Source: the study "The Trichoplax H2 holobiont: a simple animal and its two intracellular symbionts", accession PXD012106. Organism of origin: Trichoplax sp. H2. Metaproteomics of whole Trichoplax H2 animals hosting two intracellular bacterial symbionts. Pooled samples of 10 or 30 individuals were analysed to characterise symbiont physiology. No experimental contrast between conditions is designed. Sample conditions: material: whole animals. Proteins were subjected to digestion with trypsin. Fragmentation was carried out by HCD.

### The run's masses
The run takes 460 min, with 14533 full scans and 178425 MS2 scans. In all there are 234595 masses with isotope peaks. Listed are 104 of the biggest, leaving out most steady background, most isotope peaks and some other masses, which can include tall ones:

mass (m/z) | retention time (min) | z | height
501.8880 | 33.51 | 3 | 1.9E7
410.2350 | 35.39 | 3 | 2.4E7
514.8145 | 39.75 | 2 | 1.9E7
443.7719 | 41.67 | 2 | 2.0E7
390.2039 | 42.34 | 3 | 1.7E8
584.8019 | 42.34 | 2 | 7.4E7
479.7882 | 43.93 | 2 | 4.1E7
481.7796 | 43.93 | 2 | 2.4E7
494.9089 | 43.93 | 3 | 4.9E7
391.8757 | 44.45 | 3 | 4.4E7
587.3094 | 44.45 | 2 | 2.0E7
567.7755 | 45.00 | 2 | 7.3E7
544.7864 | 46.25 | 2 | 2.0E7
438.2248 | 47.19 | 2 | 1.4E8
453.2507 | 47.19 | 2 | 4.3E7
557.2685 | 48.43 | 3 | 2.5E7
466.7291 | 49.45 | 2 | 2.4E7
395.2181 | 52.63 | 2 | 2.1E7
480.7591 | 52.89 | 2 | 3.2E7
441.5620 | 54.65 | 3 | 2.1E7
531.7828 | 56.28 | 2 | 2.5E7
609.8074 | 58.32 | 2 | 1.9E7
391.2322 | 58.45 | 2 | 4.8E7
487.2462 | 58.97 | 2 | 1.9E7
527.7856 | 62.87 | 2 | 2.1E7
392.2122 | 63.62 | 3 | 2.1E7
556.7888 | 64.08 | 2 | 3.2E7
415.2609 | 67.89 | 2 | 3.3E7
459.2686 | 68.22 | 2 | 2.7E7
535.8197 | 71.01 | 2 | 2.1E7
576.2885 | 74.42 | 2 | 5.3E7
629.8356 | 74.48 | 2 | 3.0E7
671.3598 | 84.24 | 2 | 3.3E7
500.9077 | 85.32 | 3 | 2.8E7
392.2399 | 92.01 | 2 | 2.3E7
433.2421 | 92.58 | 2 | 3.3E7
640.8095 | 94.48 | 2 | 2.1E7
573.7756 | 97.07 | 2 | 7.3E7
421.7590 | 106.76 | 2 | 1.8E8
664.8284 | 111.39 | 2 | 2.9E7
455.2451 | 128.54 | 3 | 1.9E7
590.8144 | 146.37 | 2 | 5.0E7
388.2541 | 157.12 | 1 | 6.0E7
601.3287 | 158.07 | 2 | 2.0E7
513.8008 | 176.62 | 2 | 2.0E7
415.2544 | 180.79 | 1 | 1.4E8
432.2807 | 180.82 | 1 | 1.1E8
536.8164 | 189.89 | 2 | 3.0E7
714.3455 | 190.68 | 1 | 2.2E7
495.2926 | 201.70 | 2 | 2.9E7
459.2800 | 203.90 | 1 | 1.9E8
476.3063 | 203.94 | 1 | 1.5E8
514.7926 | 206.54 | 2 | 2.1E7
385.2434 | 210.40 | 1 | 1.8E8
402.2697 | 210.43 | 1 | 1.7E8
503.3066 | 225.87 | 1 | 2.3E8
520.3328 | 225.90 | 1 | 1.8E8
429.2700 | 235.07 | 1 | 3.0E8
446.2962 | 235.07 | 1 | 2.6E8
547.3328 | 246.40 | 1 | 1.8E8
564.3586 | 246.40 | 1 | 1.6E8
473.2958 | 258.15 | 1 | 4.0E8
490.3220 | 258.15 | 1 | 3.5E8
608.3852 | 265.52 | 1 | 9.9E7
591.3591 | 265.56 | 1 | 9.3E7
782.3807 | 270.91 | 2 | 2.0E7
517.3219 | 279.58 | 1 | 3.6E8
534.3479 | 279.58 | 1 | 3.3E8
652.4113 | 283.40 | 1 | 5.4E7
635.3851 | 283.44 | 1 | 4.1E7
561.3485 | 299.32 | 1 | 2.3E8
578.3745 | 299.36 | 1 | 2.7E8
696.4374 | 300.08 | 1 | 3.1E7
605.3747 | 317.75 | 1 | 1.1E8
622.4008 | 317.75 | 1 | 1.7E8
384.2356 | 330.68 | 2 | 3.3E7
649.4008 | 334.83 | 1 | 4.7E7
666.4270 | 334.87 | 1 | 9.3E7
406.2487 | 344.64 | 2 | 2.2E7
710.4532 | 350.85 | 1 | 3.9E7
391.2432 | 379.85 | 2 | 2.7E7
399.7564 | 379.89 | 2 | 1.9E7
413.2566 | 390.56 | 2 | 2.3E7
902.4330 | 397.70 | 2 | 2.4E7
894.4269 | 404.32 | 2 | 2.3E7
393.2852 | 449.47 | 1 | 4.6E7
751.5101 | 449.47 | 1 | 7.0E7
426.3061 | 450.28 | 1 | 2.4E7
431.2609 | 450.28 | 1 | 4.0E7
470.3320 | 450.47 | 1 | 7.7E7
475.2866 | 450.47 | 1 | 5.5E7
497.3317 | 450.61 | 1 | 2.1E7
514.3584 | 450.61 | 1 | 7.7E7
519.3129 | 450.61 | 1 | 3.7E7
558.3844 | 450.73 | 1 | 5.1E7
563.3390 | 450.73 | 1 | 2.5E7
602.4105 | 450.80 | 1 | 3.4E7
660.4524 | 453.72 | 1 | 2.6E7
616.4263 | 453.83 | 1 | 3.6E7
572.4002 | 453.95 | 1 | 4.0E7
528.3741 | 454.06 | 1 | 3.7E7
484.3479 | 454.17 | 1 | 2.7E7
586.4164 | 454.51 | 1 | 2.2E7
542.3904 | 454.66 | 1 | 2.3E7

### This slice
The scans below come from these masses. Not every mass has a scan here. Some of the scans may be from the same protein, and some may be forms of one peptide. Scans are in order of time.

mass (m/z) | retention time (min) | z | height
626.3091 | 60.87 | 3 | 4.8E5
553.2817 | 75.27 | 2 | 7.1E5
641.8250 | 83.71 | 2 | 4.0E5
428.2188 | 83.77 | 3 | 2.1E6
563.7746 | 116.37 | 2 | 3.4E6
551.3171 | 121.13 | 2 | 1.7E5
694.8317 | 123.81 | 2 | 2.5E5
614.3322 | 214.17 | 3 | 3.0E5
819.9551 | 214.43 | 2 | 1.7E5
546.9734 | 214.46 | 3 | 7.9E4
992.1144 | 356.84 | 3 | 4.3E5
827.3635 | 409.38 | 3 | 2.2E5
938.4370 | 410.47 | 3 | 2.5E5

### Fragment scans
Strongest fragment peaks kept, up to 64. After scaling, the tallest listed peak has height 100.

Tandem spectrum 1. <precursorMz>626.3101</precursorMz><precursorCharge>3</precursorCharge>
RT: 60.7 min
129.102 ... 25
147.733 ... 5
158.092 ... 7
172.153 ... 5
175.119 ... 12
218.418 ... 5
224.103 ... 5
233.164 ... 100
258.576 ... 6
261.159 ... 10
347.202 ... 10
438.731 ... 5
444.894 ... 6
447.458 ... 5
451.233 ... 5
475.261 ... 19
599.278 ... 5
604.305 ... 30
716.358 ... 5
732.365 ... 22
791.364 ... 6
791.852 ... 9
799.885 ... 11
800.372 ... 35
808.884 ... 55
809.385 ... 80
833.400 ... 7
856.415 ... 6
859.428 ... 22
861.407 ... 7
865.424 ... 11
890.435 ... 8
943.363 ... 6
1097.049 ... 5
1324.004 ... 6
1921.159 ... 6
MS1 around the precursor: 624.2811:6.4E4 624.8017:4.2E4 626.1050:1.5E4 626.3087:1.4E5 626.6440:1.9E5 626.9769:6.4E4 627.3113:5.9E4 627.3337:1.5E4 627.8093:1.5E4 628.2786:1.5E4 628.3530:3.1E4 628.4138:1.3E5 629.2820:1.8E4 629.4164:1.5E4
Putative peptide: FISRPEEQGTQEQTAR
Confidence: near certain, 99%
From: EF-hand domain-containing protein (TRIADDRAFT_24458, B3RW52, Trichoplax adhaerens)
Peak labels: [(175.119, "y1"), (347.202, "y3"), (475.261, "y4"), (604.305, "y5"), (732.365, "y6"), (890.435, "y8"), (808.884, "y14^2"), (865.424, "y15^2"), (261.159, "b2"), (859.428, "b7"), (158.092, "y1-17"), (799.885, "y14-18^2"), (800.372, "y14-17^2"), (856.415, "y15-18^2"), (233.164, "a2"), (809.385, "y14^2 13C")]

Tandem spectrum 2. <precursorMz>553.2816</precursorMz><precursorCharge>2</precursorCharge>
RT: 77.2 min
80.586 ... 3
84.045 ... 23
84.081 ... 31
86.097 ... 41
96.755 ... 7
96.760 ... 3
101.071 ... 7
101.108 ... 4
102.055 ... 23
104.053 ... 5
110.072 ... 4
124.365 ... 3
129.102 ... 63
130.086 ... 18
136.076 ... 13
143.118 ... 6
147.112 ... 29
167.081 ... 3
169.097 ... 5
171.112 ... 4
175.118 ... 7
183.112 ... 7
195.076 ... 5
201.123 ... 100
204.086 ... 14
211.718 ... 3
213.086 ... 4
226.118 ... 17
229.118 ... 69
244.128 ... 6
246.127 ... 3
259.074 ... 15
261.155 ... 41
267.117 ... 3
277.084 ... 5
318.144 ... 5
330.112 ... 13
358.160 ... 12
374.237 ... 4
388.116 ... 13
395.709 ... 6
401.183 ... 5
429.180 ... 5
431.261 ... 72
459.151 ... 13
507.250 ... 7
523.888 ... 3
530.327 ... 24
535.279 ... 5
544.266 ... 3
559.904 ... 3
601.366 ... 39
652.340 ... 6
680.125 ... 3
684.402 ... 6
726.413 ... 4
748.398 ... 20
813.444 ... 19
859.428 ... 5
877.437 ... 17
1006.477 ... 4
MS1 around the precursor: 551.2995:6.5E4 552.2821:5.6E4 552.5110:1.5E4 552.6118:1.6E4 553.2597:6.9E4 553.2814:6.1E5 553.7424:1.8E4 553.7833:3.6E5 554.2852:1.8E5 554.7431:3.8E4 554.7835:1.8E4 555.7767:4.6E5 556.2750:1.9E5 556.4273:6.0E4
Putative peptide: VEEM(+15.99)AVGLNK
Confidence: near certain, 99%
From: 60S ribosomal protein L36 (TRIADDRAFT_37369, B3RS96, Trichoplax adhaerens)
Peak labels: [(147.112, "y1"), (261.155, "y2"), (374.237, "y3"), (431.261, "y4"), (530.327, "y5"), (601.366, "y6"), (748.398, "y7"), (877.437, "y8"), (1006.477, "y9"), (229.118, "b2"), (358.160, "b3"), (129.102, "y1-18"), (130.086, "y1-17"), (244.128, "y2-17"), (684.402, "y7-64"), (813.444, "y8-64"), (859.428, "y8-18"), (201.123, "a2"), (544.266, "precursor-18^2"), (143.118, "internal-AV-28"), (171.112, "internal-AV"), (259.074, "internal-EM(+15.99)-18"), (277.084, "internal-EM(+15.99)"), (84.045, "immonium E-18"), (84.081, "immonium K-17"), (86.097, "immonium L/I"), (101.108, "immonium K"), (102.055, "immonium E"), (104.053, "immonium M")]

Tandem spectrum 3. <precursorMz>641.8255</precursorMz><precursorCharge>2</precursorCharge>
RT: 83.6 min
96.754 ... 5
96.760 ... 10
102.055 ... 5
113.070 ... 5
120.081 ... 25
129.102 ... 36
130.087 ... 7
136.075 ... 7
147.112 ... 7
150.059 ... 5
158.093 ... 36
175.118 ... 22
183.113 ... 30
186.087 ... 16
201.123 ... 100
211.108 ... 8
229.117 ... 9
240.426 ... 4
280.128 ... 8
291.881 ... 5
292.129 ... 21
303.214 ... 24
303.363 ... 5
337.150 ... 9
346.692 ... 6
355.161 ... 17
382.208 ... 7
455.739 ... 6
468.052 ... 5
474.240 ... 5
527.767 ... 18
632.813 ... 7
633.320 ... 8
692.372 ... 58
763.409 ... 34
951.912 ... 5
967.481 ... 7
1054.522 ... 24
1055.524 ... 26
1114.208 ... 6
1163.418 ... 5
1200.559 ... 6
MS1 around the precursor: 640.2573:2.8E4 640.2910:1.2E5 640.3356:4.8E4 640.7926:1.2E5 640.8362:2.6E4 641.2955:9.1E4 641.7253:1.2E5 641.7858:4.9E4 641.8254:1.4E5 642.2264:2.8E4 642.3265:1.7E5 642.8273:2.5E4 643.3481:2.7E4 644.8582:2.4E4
Putative peptide: EVSGFAPYEKR
Confidence: near certain, 99%
From: 60S ribosomal protein L36 (TRIADDRAFT_37369, B3RS96, Trichoplax adhaerens)
Peak labels: [(175.118, "y1"), (303.214, "y2"), (692.372, "y5"), (346.692, "y5^2"), (763.409, "y6"), (382.208, "y6^2"), (455.739, "y7^2"), (967.481, "y8"), (1054.522, "y9"), (527.767, "y9^2"), (229.117, "b2"), (158.093, "y1-17"), (211.108, "b2-18"), (355.161, "b4-18"), (102.055, "a1"), (201.123, "a2"), (632.813, "precursor-18^2"), (633.320, "precursor-17^2"), (292.129, "internal-SGF"), (120.081, "immonium F"), (136.075, "immonium Y"), (1055.524, "y9 13C")]

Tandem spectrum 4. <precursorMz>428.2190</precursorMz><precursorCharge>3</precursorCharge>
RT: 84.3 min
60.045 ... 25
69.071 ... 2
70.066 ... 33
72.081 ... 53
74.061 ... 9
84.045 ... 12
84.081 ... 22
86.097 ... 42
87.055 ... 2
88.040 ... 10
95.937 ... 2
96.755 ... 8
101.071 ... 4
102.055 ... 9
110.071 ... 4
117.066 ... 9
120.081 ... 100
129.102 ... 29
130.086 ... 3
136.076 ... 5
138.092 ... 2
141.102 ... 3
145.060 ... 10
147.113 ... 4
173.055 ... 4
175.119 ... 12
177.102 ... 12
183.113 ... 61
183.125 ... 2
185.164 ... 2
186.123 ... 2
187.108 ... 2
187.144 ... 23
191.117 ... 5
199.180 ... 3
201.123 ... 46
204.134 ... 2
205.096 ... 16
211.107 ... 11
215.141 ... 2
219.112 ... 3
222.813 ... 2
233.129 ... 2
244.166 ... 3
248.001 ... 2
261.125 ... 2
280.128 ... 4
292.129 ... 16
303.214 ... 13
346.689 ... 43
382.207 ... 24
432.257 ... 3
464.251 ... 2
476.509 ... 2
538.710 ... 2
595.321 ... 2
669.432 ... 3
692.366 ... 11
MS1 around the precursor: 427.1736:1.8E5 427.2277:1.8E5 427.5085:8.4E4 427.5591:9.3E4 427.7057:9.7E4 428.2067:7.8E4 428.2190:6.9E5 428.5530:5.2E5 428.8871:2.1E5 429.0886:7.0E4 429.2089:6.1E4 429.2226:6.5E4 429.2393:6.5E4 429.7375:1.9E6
The same neutral mass as scan 3, in a different charge state. Shared peaks include that scan's y1, y2, y5, y5^2 and y6^2.
Putative peptide: EVSGFAPYEKR
Confidence: near certain, 98%
From: 60S ribosomal protein L36 (TRIADDRAFT_37369, B3RS96, Trichoplax adhaerens)
Peak labels: [(175.119, "y1"), (303.214, "y2"), (432.257, "y3"), (595.321, "y4"), (692.366, "y5"), (346.689, "y5^2"), (382.207, "y6^2"), (211.107, "b2-18"), (102.055, "a1"), (201.123, "a2"), (117.066, "internal-SG-28"), (145.060, "internal-SG"), (177.102, "internal-GF-28"), (187.108, "internal-VS"), (191.117, "internal-FA-28"), (205.096, "internal-GF"), (219.112, "internal-FA"), (233.129, "internal-PY-28"), (261.125, "internal-PY"), (292.129, "internal-SGF"), (60.045, "immonium S"), (70.066, "immonium P"), (72.081, "immonium V"), (84.045, "immonium E-18"), (84.081, "immonium K-17"), (120.081, "immonium F"), (136.076, "immonium Y")]

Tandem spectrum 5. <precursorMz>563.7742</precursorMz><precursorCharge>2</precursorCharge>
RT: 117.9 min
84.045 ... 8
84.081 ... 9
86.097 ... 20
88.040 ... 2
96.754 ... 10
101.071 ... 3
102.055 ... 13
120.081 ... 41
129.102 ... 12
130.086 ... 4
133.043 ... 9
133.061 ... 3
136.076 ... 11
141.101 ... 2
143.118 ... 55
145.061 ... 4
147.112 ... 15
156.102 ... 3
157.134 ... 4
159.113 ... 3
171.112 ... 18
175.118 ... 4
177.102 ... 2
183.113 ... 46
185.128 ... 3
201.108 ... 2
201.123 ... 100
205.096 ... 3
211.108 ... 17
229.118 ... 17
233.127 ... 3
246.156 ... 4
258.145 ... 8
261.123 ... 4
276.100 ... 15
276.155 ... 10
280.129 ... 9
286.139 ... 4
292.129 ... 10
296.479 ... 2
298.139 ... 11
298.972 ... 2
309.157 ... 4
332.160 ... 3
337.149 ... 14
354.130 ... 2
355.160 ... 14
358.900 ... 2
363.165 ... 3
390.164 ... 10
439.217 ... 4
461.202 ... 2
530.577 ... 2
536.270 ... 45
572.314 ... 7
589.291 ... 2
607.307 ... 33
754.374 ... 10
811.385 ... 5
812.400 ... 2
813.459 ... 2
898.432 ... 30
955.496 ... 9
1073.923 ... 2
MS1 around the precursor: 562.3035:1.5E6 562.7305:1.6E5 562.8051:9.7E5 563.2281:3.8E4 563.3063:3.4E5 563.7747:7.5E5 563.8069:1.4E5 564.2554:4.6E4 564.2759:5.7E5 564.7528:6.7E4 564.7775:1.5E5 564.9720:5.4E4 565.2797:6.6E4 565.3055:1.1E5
Compared with scan 4, this peptide measures about 156.10 Da lighter. Moved by the same mass: that scan's y2 to 147.112 (y1 here), y3 to 276.155 (y2 here), y4 to 439.217 (y3 here), y5 to 536.270 (y4 here).
Putative peptide: EVSGFAPYEK
Confidence: near certain, 99%
From: 60S ribosomal protein L36 (TRIADDRAFT_37369, B3RS96, Trichoplax adhaerens)
Peak labels: [(147.112, "y1"), (276.155, "y2"), (439.217, "y3"), (536.270, "y4"), (607.307, "y5"), (754.374, "y6"), (898.432, "y8"), (229.118, "b2"), (129.102, "y1-18"), (130.086, "y1-17"), (258.145, "y2-18"), (589.291, "y5-18"), (211.108, "b2-18"), (298.139, "b3-18"), (355.160, "b4-18"), (102.055, "a1"), (201.123, "a2"), (145.061, "internal-SG"), (177.102, "internal-GF-28"), (205.096, "internal-GF"), (233.127, "internal-PY-28"), (261.123, "internal-PY"), (292.129, "internal-SGF"), (332.160, "internal-APY"), (363.165, "internal-SGFA"), (390.164, "internal-PYE"), (461.202, "internal-APYE"), (84.045, "immonium E-18"), (84.081, "immonium K-17"), (120.081, "immonium F"), (136.076, "immonium Y")]

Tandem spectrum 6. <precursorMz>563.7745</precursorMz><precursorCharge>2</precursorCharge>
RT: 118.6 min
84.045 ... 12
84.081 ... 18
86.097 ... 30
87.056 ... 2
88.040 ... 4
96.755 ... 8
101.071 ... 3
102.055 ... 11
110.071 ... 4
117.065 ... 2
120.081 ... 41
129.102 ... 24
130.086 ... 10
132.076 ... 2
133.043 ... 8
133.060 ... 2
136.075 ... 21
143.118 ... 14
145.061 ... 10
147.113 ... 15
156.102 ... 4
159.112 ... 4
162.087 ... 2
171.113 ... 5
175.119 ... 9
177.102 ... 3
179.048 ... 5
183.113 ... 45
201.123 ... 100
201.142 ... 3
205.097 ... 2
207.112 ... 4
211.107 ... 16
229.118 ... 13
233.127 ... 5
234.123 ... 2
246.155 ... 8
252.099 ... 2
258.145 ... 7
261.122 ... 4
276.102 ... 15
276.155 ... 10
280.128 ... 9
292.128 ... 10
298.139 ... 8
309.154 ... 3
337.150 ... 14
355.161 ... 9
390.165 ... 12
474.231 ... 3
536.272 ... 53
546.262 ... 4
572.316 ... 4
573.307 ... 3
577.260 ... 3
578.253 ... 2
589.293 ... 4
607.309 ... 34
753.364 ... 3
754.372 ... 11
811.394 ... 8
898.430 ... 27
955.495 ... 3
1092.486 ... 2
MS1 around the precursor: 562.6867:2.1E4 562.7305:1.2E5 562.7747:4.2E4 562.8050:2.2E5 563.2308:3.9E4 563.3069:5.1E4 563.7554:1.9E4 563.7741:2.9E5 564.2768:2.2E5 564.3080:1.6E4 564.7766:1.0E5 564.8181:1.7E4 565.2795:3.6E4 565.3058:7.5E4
The same precursor as scan 5. The peaks in common include that scan's b2, y1, y2, y4, y5, y6 and y8.
Putative peptide: EVSGFAPYEK
Confidence: near certain, 99%
From: 60S ribosomal protein L36 (TRIADDRAFT_37369, B3RS96, Trichoplax adhaerens)
Peak labels: [(147.113, "y1"), (276.155, "y2"), (536.272, "y4"), (607.309, "y5"), (754.372, "y6"), (811.394, "y7"), (898.430, "y8"), (229.118, "b2"), (129.102, "y1-18"), (130.086, "y1-17"), (258.145, "y2-18"), (589.293, "y5-18"), (211.107, "b2-18"), (298.139, "b3-18"), (355.161, "b4-18"), (102.055, "a1"), (201.123, "a2"), (117.065, "internal-SG-28"), (145.061, "internal-SG"), (177.102, "internal-GF-28"), (205.097, "internal-GF"), (233.127, "internal-PY-28"), (261.122, "internal-PY"), (292.128, "internal-SGF"), (390.165, "internal-PYE"), (84.045, "immonium E-18"), (84.081, "immonium K-17"), (120.081, "immonium F"), (136.075, "immonium Y")]

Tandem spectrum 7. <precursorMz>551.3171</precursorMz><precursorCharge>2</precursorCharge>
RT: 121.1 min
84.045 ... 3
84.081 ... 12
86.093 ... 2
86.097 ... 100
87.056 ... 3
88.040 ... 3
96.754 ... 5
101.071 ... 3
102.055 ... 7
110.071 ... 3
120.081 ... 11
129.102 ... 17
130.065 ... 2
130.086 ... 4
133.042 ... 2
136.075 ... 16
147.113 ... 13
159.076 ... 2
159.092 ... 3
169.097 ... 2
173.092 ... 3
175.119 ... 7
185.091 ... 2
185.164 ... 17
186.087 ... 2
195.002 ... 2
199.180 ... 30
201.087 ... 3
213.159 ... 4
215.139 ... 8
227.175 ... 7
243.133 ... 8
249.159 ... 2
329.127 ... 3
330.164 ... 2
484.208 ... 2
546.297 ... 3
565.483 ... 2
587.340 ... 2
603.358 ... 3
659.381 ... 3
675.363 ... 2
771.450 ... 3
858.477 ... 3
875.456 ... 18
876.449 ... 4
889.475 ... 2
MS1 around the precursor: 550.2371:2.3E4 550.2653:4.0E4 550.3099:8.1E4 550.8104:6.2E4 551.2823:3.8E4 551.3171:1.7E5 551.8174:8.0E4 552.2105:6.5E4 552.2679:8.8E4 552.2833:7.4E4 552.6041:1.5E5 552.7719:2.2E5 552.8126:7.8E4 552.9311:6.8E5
Putative peptide: IISEIGNTVR
Confidence: toss-up, 45%
From: EF-hand domain-containing protein (TRIADDRAFT_24458, B3RW52, Trichoplax adhaerens), if the peptide is right
Peak labels: [(175.119, "y1"), (546.297, "y5"), (659.381, "y6"), (875.456, "y8"), (227.175, "b2"), (199.180, "a2"), (215.139, "internal-EI-28"), (243.133, "internal-EI"), (330.164, "internal-ISE"), (84.045, "immonium E-18"), (86.097, "immonium L/I"), (87.056, "immonium N"), (102.055, "immonium E")]

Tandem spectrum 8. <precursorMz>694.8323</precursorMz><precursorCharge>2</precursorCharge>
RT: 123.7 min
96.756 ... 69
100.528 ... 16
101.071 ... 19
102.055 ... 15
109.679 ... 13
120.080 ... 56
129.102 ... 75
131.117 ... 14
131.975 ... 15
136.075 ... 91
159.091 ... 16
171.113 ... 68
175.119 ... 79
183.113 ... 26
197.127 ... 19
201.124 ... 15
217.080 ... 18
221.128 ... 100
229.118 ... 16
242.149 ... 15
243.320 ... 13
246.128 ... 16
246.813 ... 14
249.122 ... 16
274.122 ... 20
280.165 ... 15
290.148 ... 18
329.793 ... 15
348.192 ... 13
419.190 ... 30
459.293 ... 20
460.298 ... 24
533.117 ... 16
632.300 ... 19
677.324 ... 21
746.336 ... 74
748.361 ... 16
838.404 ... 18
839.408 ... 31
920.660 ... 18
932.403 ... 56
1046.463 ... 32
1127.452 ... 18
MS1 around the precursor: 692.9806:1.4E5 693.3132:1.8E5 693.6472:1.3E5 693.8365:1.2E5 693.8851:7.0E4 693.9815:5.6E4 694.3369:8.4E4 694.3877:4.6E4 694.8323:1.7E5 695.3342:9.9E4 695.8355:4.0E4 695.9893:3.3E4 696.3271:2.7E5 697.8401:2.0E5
Putative peptide: LGATNWNNVEDR
Confidence: near certain, 99%
From: EF-hand domain-containing protein (TRIADDRAFT_24458, B3RW52, Trichoplax adhaerens)
Peak labels: [(175.119, "y1"), (290.148, "y2"), (419.190, "y3"), (632.300, "y5"), (746.336, "y6"), (1046.463, "y8"), (171.113, "b2"), (242.149, "b3"), (102.055, "immonium E"), (159.091, "immonium W")]

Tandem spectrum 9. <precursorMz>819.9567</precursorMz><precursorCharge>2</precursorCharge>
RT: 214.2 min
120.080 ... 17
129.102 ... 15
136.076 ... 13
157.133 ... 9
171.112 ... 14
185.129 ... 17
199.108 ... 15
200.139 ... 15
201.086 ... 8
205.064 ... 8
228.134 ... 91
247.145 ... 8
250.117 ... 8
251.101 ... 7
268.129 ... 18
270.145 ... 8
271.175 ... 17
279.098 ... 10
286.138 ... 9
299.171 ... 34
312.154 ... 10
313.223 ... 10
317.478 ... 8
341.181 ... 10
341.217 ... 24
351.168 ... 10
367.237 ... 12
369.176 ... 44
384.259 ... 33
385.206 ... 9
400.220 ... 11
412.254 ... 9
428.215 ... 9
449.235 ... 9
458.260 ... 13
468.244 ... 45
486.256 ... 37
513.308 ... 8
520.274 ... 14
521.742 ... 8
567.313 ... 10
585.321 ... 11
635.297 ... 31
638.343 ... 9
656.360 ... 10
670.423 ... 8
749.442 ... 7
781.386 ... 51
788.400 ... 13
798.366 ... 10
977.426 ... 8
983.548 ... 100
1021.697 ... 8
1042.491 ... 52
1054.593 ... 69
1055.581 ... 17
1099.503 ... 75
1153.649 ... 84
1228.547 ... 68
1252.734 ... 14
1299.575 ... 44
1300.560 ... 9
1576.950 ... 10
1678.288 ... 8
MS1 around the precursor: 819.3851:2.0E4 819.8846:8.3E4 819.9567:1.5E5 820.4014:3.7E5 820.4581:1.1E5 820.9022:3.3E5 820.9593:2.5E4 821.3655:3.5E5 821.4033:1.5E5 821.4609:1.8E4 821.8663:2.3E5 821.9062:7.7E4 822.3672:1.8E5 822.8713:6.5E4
Putative peptide: TPSTVVAPSETALLPR
Confidence: very likely, 90%
From: EF-hand domain-containing protein (TRIADDRAFT_24458, B3RW52, Trichoplax adhaerens)
Peak labels: [(670.423, "y6"), (983.548, "y9"), (1054.593, "y10"), (1153.649, "y11"), (1252.734, "y12"), (199.108, "b2"), (286.138, "b3"), (486.256, "b5"), (585.321, "b6"), (656.360, "b7"), (268.129, "b3-18"), (369.176, "b4-18"), (468.244, "b5-18"), (567.313, "b6-18"), (638.343, "b7-18"), (171.112, "a2"), (458.260, "a5"), (385.206, "internal-PSTV")]
Probable second peptide in the scan: GGILAEGPFYDASTNK, charge 2, m/z 820.40; its peaks: b3 228.134, b4 341.217, b5 412.254, y4 449.235, y5 520.274, y6 635.297, y7 798.366, y10 1099.503, y11 1228.547, y12 1299.575

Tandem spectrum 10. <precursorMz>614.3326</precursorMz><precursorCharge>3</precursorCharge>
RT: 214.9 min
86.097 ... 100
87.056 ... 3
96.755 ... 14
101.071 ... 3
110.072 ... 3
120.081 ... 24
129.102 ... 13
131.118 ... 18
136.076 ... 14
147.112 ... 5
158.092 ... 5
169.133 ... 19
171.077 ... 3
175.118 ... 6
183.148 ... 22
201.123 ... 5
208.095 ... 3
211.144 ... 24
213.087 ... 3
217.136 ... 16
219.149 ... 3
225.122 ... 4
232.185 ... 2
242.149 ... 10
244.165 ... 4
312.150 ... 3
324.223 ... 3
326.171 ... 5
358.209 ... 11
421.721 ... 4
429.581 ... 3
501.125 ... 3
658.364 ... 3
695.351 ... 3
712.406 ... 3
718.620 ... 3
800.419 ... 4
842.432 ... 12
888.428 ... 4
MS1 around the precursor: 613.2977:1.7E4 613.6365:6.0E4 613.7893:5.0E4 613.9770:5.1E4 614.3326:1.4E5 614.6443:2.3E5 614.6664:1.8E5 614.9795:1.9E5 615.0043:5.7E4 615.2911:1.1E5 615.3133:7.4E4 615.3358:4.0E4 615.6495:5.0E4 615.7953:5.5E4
Putative peptide: LQPLFVSVDPERDTPK
Confidence: very likely, 90%
From: Thioredoxin domain-containing protein (TRIADDRAFT_27323, B3RZJ3, Trichoplax adhaerens)
Peak labels: [(147.112, "y1"), (244.165, "y2"), (842.432, "y7"), (421.721, "y7^2"), (695.351, "y12^2"), (800.419, "y14^2"), (242.149, "b2"), (129.102, "y1-18"), (225.122, "b2-17"), (183.148, "internal-PL-28"), (211.144, "internal-PL"), (213.087, "internal-DP"), (358.209, "internal-PLF"), (86.097, "immonium L/I"), (101.071, "immonium Q"), (120.081, "immonium F")]

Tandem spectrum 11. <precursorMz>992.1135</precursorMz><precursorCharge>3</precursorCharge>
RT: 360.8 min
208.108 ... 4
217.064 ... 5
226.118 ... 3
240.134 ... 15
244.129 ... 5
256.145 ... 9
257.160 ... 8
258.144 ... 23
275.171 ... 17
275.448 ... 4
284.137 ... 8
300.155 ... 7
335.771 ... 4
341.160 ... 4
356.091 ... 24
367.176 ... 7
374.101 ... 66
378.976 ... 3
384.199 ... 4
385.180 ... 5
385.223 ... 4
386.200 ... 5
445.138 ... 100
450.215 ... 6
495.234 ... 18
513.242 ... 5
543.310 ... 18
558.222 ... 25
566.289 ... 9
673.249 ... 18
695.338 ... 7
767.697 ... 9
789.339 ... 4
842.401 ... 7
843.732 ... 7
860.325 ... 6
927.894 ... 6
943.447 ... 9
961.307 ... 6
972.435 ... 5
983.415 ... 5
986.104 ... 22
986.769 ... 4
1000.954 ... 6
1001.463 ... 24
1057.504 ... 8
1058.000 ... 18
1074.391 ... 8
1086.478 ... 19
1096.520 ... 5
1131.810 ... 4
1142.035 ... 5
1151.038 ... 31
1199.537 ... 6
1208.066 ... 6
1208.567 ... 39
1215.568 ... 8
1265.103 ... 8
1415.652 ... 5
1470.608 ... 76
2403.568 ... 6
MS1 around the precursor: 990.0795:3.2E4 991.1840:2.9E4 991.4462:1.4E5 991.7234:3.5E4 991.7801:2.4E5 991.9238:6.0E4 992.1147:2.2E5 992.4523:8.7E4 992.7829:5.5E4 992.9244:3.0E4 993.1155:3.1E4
Putative peptide: not identified

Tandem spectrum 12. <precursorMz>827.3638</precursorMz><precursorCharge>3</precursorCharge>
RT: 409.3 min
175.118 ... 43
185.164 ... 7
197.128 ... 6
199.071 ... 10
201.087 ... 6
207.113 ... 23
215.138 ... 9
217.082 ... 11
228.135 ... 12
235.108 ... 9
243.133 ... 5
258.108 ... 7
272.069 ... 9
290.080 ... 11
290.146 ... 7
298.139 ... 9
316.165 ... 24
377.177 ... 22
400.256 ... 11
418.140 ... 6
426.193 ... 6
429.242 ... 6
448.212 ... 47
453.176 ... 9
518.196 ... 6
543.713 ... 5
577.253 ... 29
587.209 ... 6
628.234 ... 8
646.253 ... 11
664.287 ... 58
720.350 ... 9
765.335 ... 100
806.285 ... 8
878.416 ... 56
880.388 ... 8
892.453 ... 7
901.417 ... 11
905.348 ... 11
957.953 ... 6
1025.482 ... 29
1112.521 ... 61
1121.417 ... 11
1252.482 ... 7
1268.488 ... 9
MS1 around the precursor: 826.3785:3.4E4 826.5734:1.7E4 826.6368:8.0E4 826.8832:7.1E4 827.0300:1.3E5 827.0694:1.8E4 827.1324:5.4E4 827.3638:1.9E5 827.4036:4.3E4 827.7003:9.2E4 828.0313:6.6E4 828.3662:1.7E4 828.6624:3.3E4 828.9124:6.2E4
Putative peptide: EC(+57.02)VQEC(+57.02)VSEFVSFITSEASDR as its M+1 isotope
Confidence: near certain, 99%
From: Transcription factor CBF/NF-Y/archaeal histone domain-containing protein (TRIADDRAFT_28921, B3S456, Trichoplax adhaerens)
Peak labels: [(175.118, "y1"), (290.146, "y2"), (377.177, "y3"), (448.212, "y4"), (577.253, "y5"), (664.287, "y6"), (765.335, "y7"), (878.416, "y8"), (1025.482, "y9"), (1112.521, "y10"), (290.080, "b2"), (646.253, "b5"), (806.285, "b6"), (905.348, "b7"), (1121.417, "b9"), (1268.488, "b10"), (272.069, "b2-18"), (628.234, "b5-18"), (197.128, "internal-IT-18"), (199.071, "internal-SE-18"), (201.087, "internal-EA"), (207.113, "internal-SF-28"), (215.138, "internal-IT"), (217.082, "internal-SE"), (228.135, "internal-VQ"), (235.108, "internal-SF"), (258.108, "internal-QE"), (418.140, "internal-QEC(+57.02)")]

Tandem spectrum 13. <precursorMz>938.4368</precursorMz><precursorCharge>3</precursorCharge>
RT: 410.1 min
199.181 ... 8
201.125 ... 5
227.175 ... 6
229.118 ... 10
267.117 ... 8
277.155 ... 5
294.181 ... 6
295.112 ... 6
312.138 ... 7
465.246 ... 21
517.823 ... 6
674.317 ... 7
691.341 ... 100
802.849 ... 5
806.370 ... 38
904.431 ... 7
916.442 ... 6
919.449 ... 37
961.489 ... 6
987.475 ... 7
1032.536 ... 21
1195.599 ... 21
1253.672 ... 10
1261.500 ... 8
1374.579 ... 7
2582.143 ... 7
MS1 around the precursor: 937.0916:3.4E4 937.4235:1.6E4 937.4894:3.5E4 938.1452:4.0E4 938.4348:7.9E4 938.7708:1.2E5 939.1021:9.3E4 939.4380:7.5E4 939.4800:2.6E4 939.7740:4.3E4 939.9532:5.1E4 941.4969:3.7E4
Putative peptide: DSDNDYIVDHSIIMYLIDPEGNFK
Confidence: very likely, 90%
From: Thioredoxin domain-containing protein (TRIADDRAFT_27323, B3RZJ3, Trichoplax adhaerens)
Peak labels: [(294.181, "y2"), (465.246, "y4"), (691.341, "y6"), (806.370, "y7"), (919.449, "y8"), (1032.536, "y9"), (1195.599, "y10"), (1261.500, "b11"), (1374.579, "b12"), (277.155, "y2-17"), (674.317, "y6-17"), (199.181, "internal-II-28"), (201.125, "internal-SI"), (227.175, "internal-II"), (229.118, "internal-ID"), (267.117, "internal-MY-28"), (295.112, "internal-MY")]

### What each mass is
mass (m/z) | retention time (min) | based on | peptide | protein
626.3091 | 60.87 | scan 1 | FISRPEEQGTQEQTAR | EF-hand domain-containing protein (B3RW52)
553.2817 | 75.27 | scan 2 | VEEM(+15.99)AVGLNK | 60S ribosomal protein L36 (B3RS96)
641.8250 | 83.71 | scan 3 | EVSGFAPYEKR | 60S ribosomal protein L36 (B3RS96)
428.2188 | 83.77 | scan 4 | EVSGFAPYEKR | 60S ribosomal protein L36 (B3RS96)
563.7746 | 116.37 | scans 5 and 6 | EVSGFAPYEK | 60S ribosomal protein L36 (B3RS96)
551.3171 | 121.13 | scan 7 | IISEIGNTVR (only a guess) | EF-hand domain-containing protein (B3RW52), if the peptide is right
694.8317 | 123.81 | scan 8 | LGATNWNNVEDR | EF-hand domain-containing protein (B3RW52)
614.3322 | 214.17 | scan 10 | LQPLFVSVDPERDTPK | Thioredoxin domain-containing protein (B3RZJ3)
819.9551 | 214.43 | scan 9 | TPSTVVAPSETALLPR | EF-hand domain-containing protein (B3RW52)
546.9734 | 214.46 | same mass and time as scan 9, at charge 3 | TPSTVVAPSETALLPR | EF-hand domain-containing protein (B3RW52)
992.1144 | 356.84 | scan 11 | unknown | -
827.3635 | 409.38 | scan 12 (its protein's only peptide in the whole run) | EC(+57.02)VQEC(+57.02)VSEFVSFITSEASDR as its M+1 isotope | Transcription factor CBF/NF-Y/archaeal histone domain-containing protein (B3S456) (rests on one peptide)
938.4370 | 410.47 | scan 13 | DSDNDYIVDHSIIMYLIDPEGNFK | Thioredoxin domain-containing protein (B3RZJ3)

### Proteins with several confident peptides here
- Scans 1, 8 and 9: 3 peptides of EF-hand domain-containing protein (TRIADDRAFT_24458, B3RW52, Trichoplax adhaerens). These scans cover residues 91-106 and 550-577 of its 906 residues. Scan 7 may belong here too.
- Scans 2, 3, 4, 5 and 6: 3 peptides of 60S ribosomal protein L36 (TRIADDRAFT_37369, B3RS96, Trichoplax adhaerens). These scans cover residues 2-11 and 44-54 of its 100 residues.
- Scans 10 and 13: 2 peptides of Thioredoxin domain-containing protein (TRIADDRAFT_27323, B3RZJ3, Trichoplax adhaerens). These scans cover residues 128-143 and 183-206 of its 234 residues.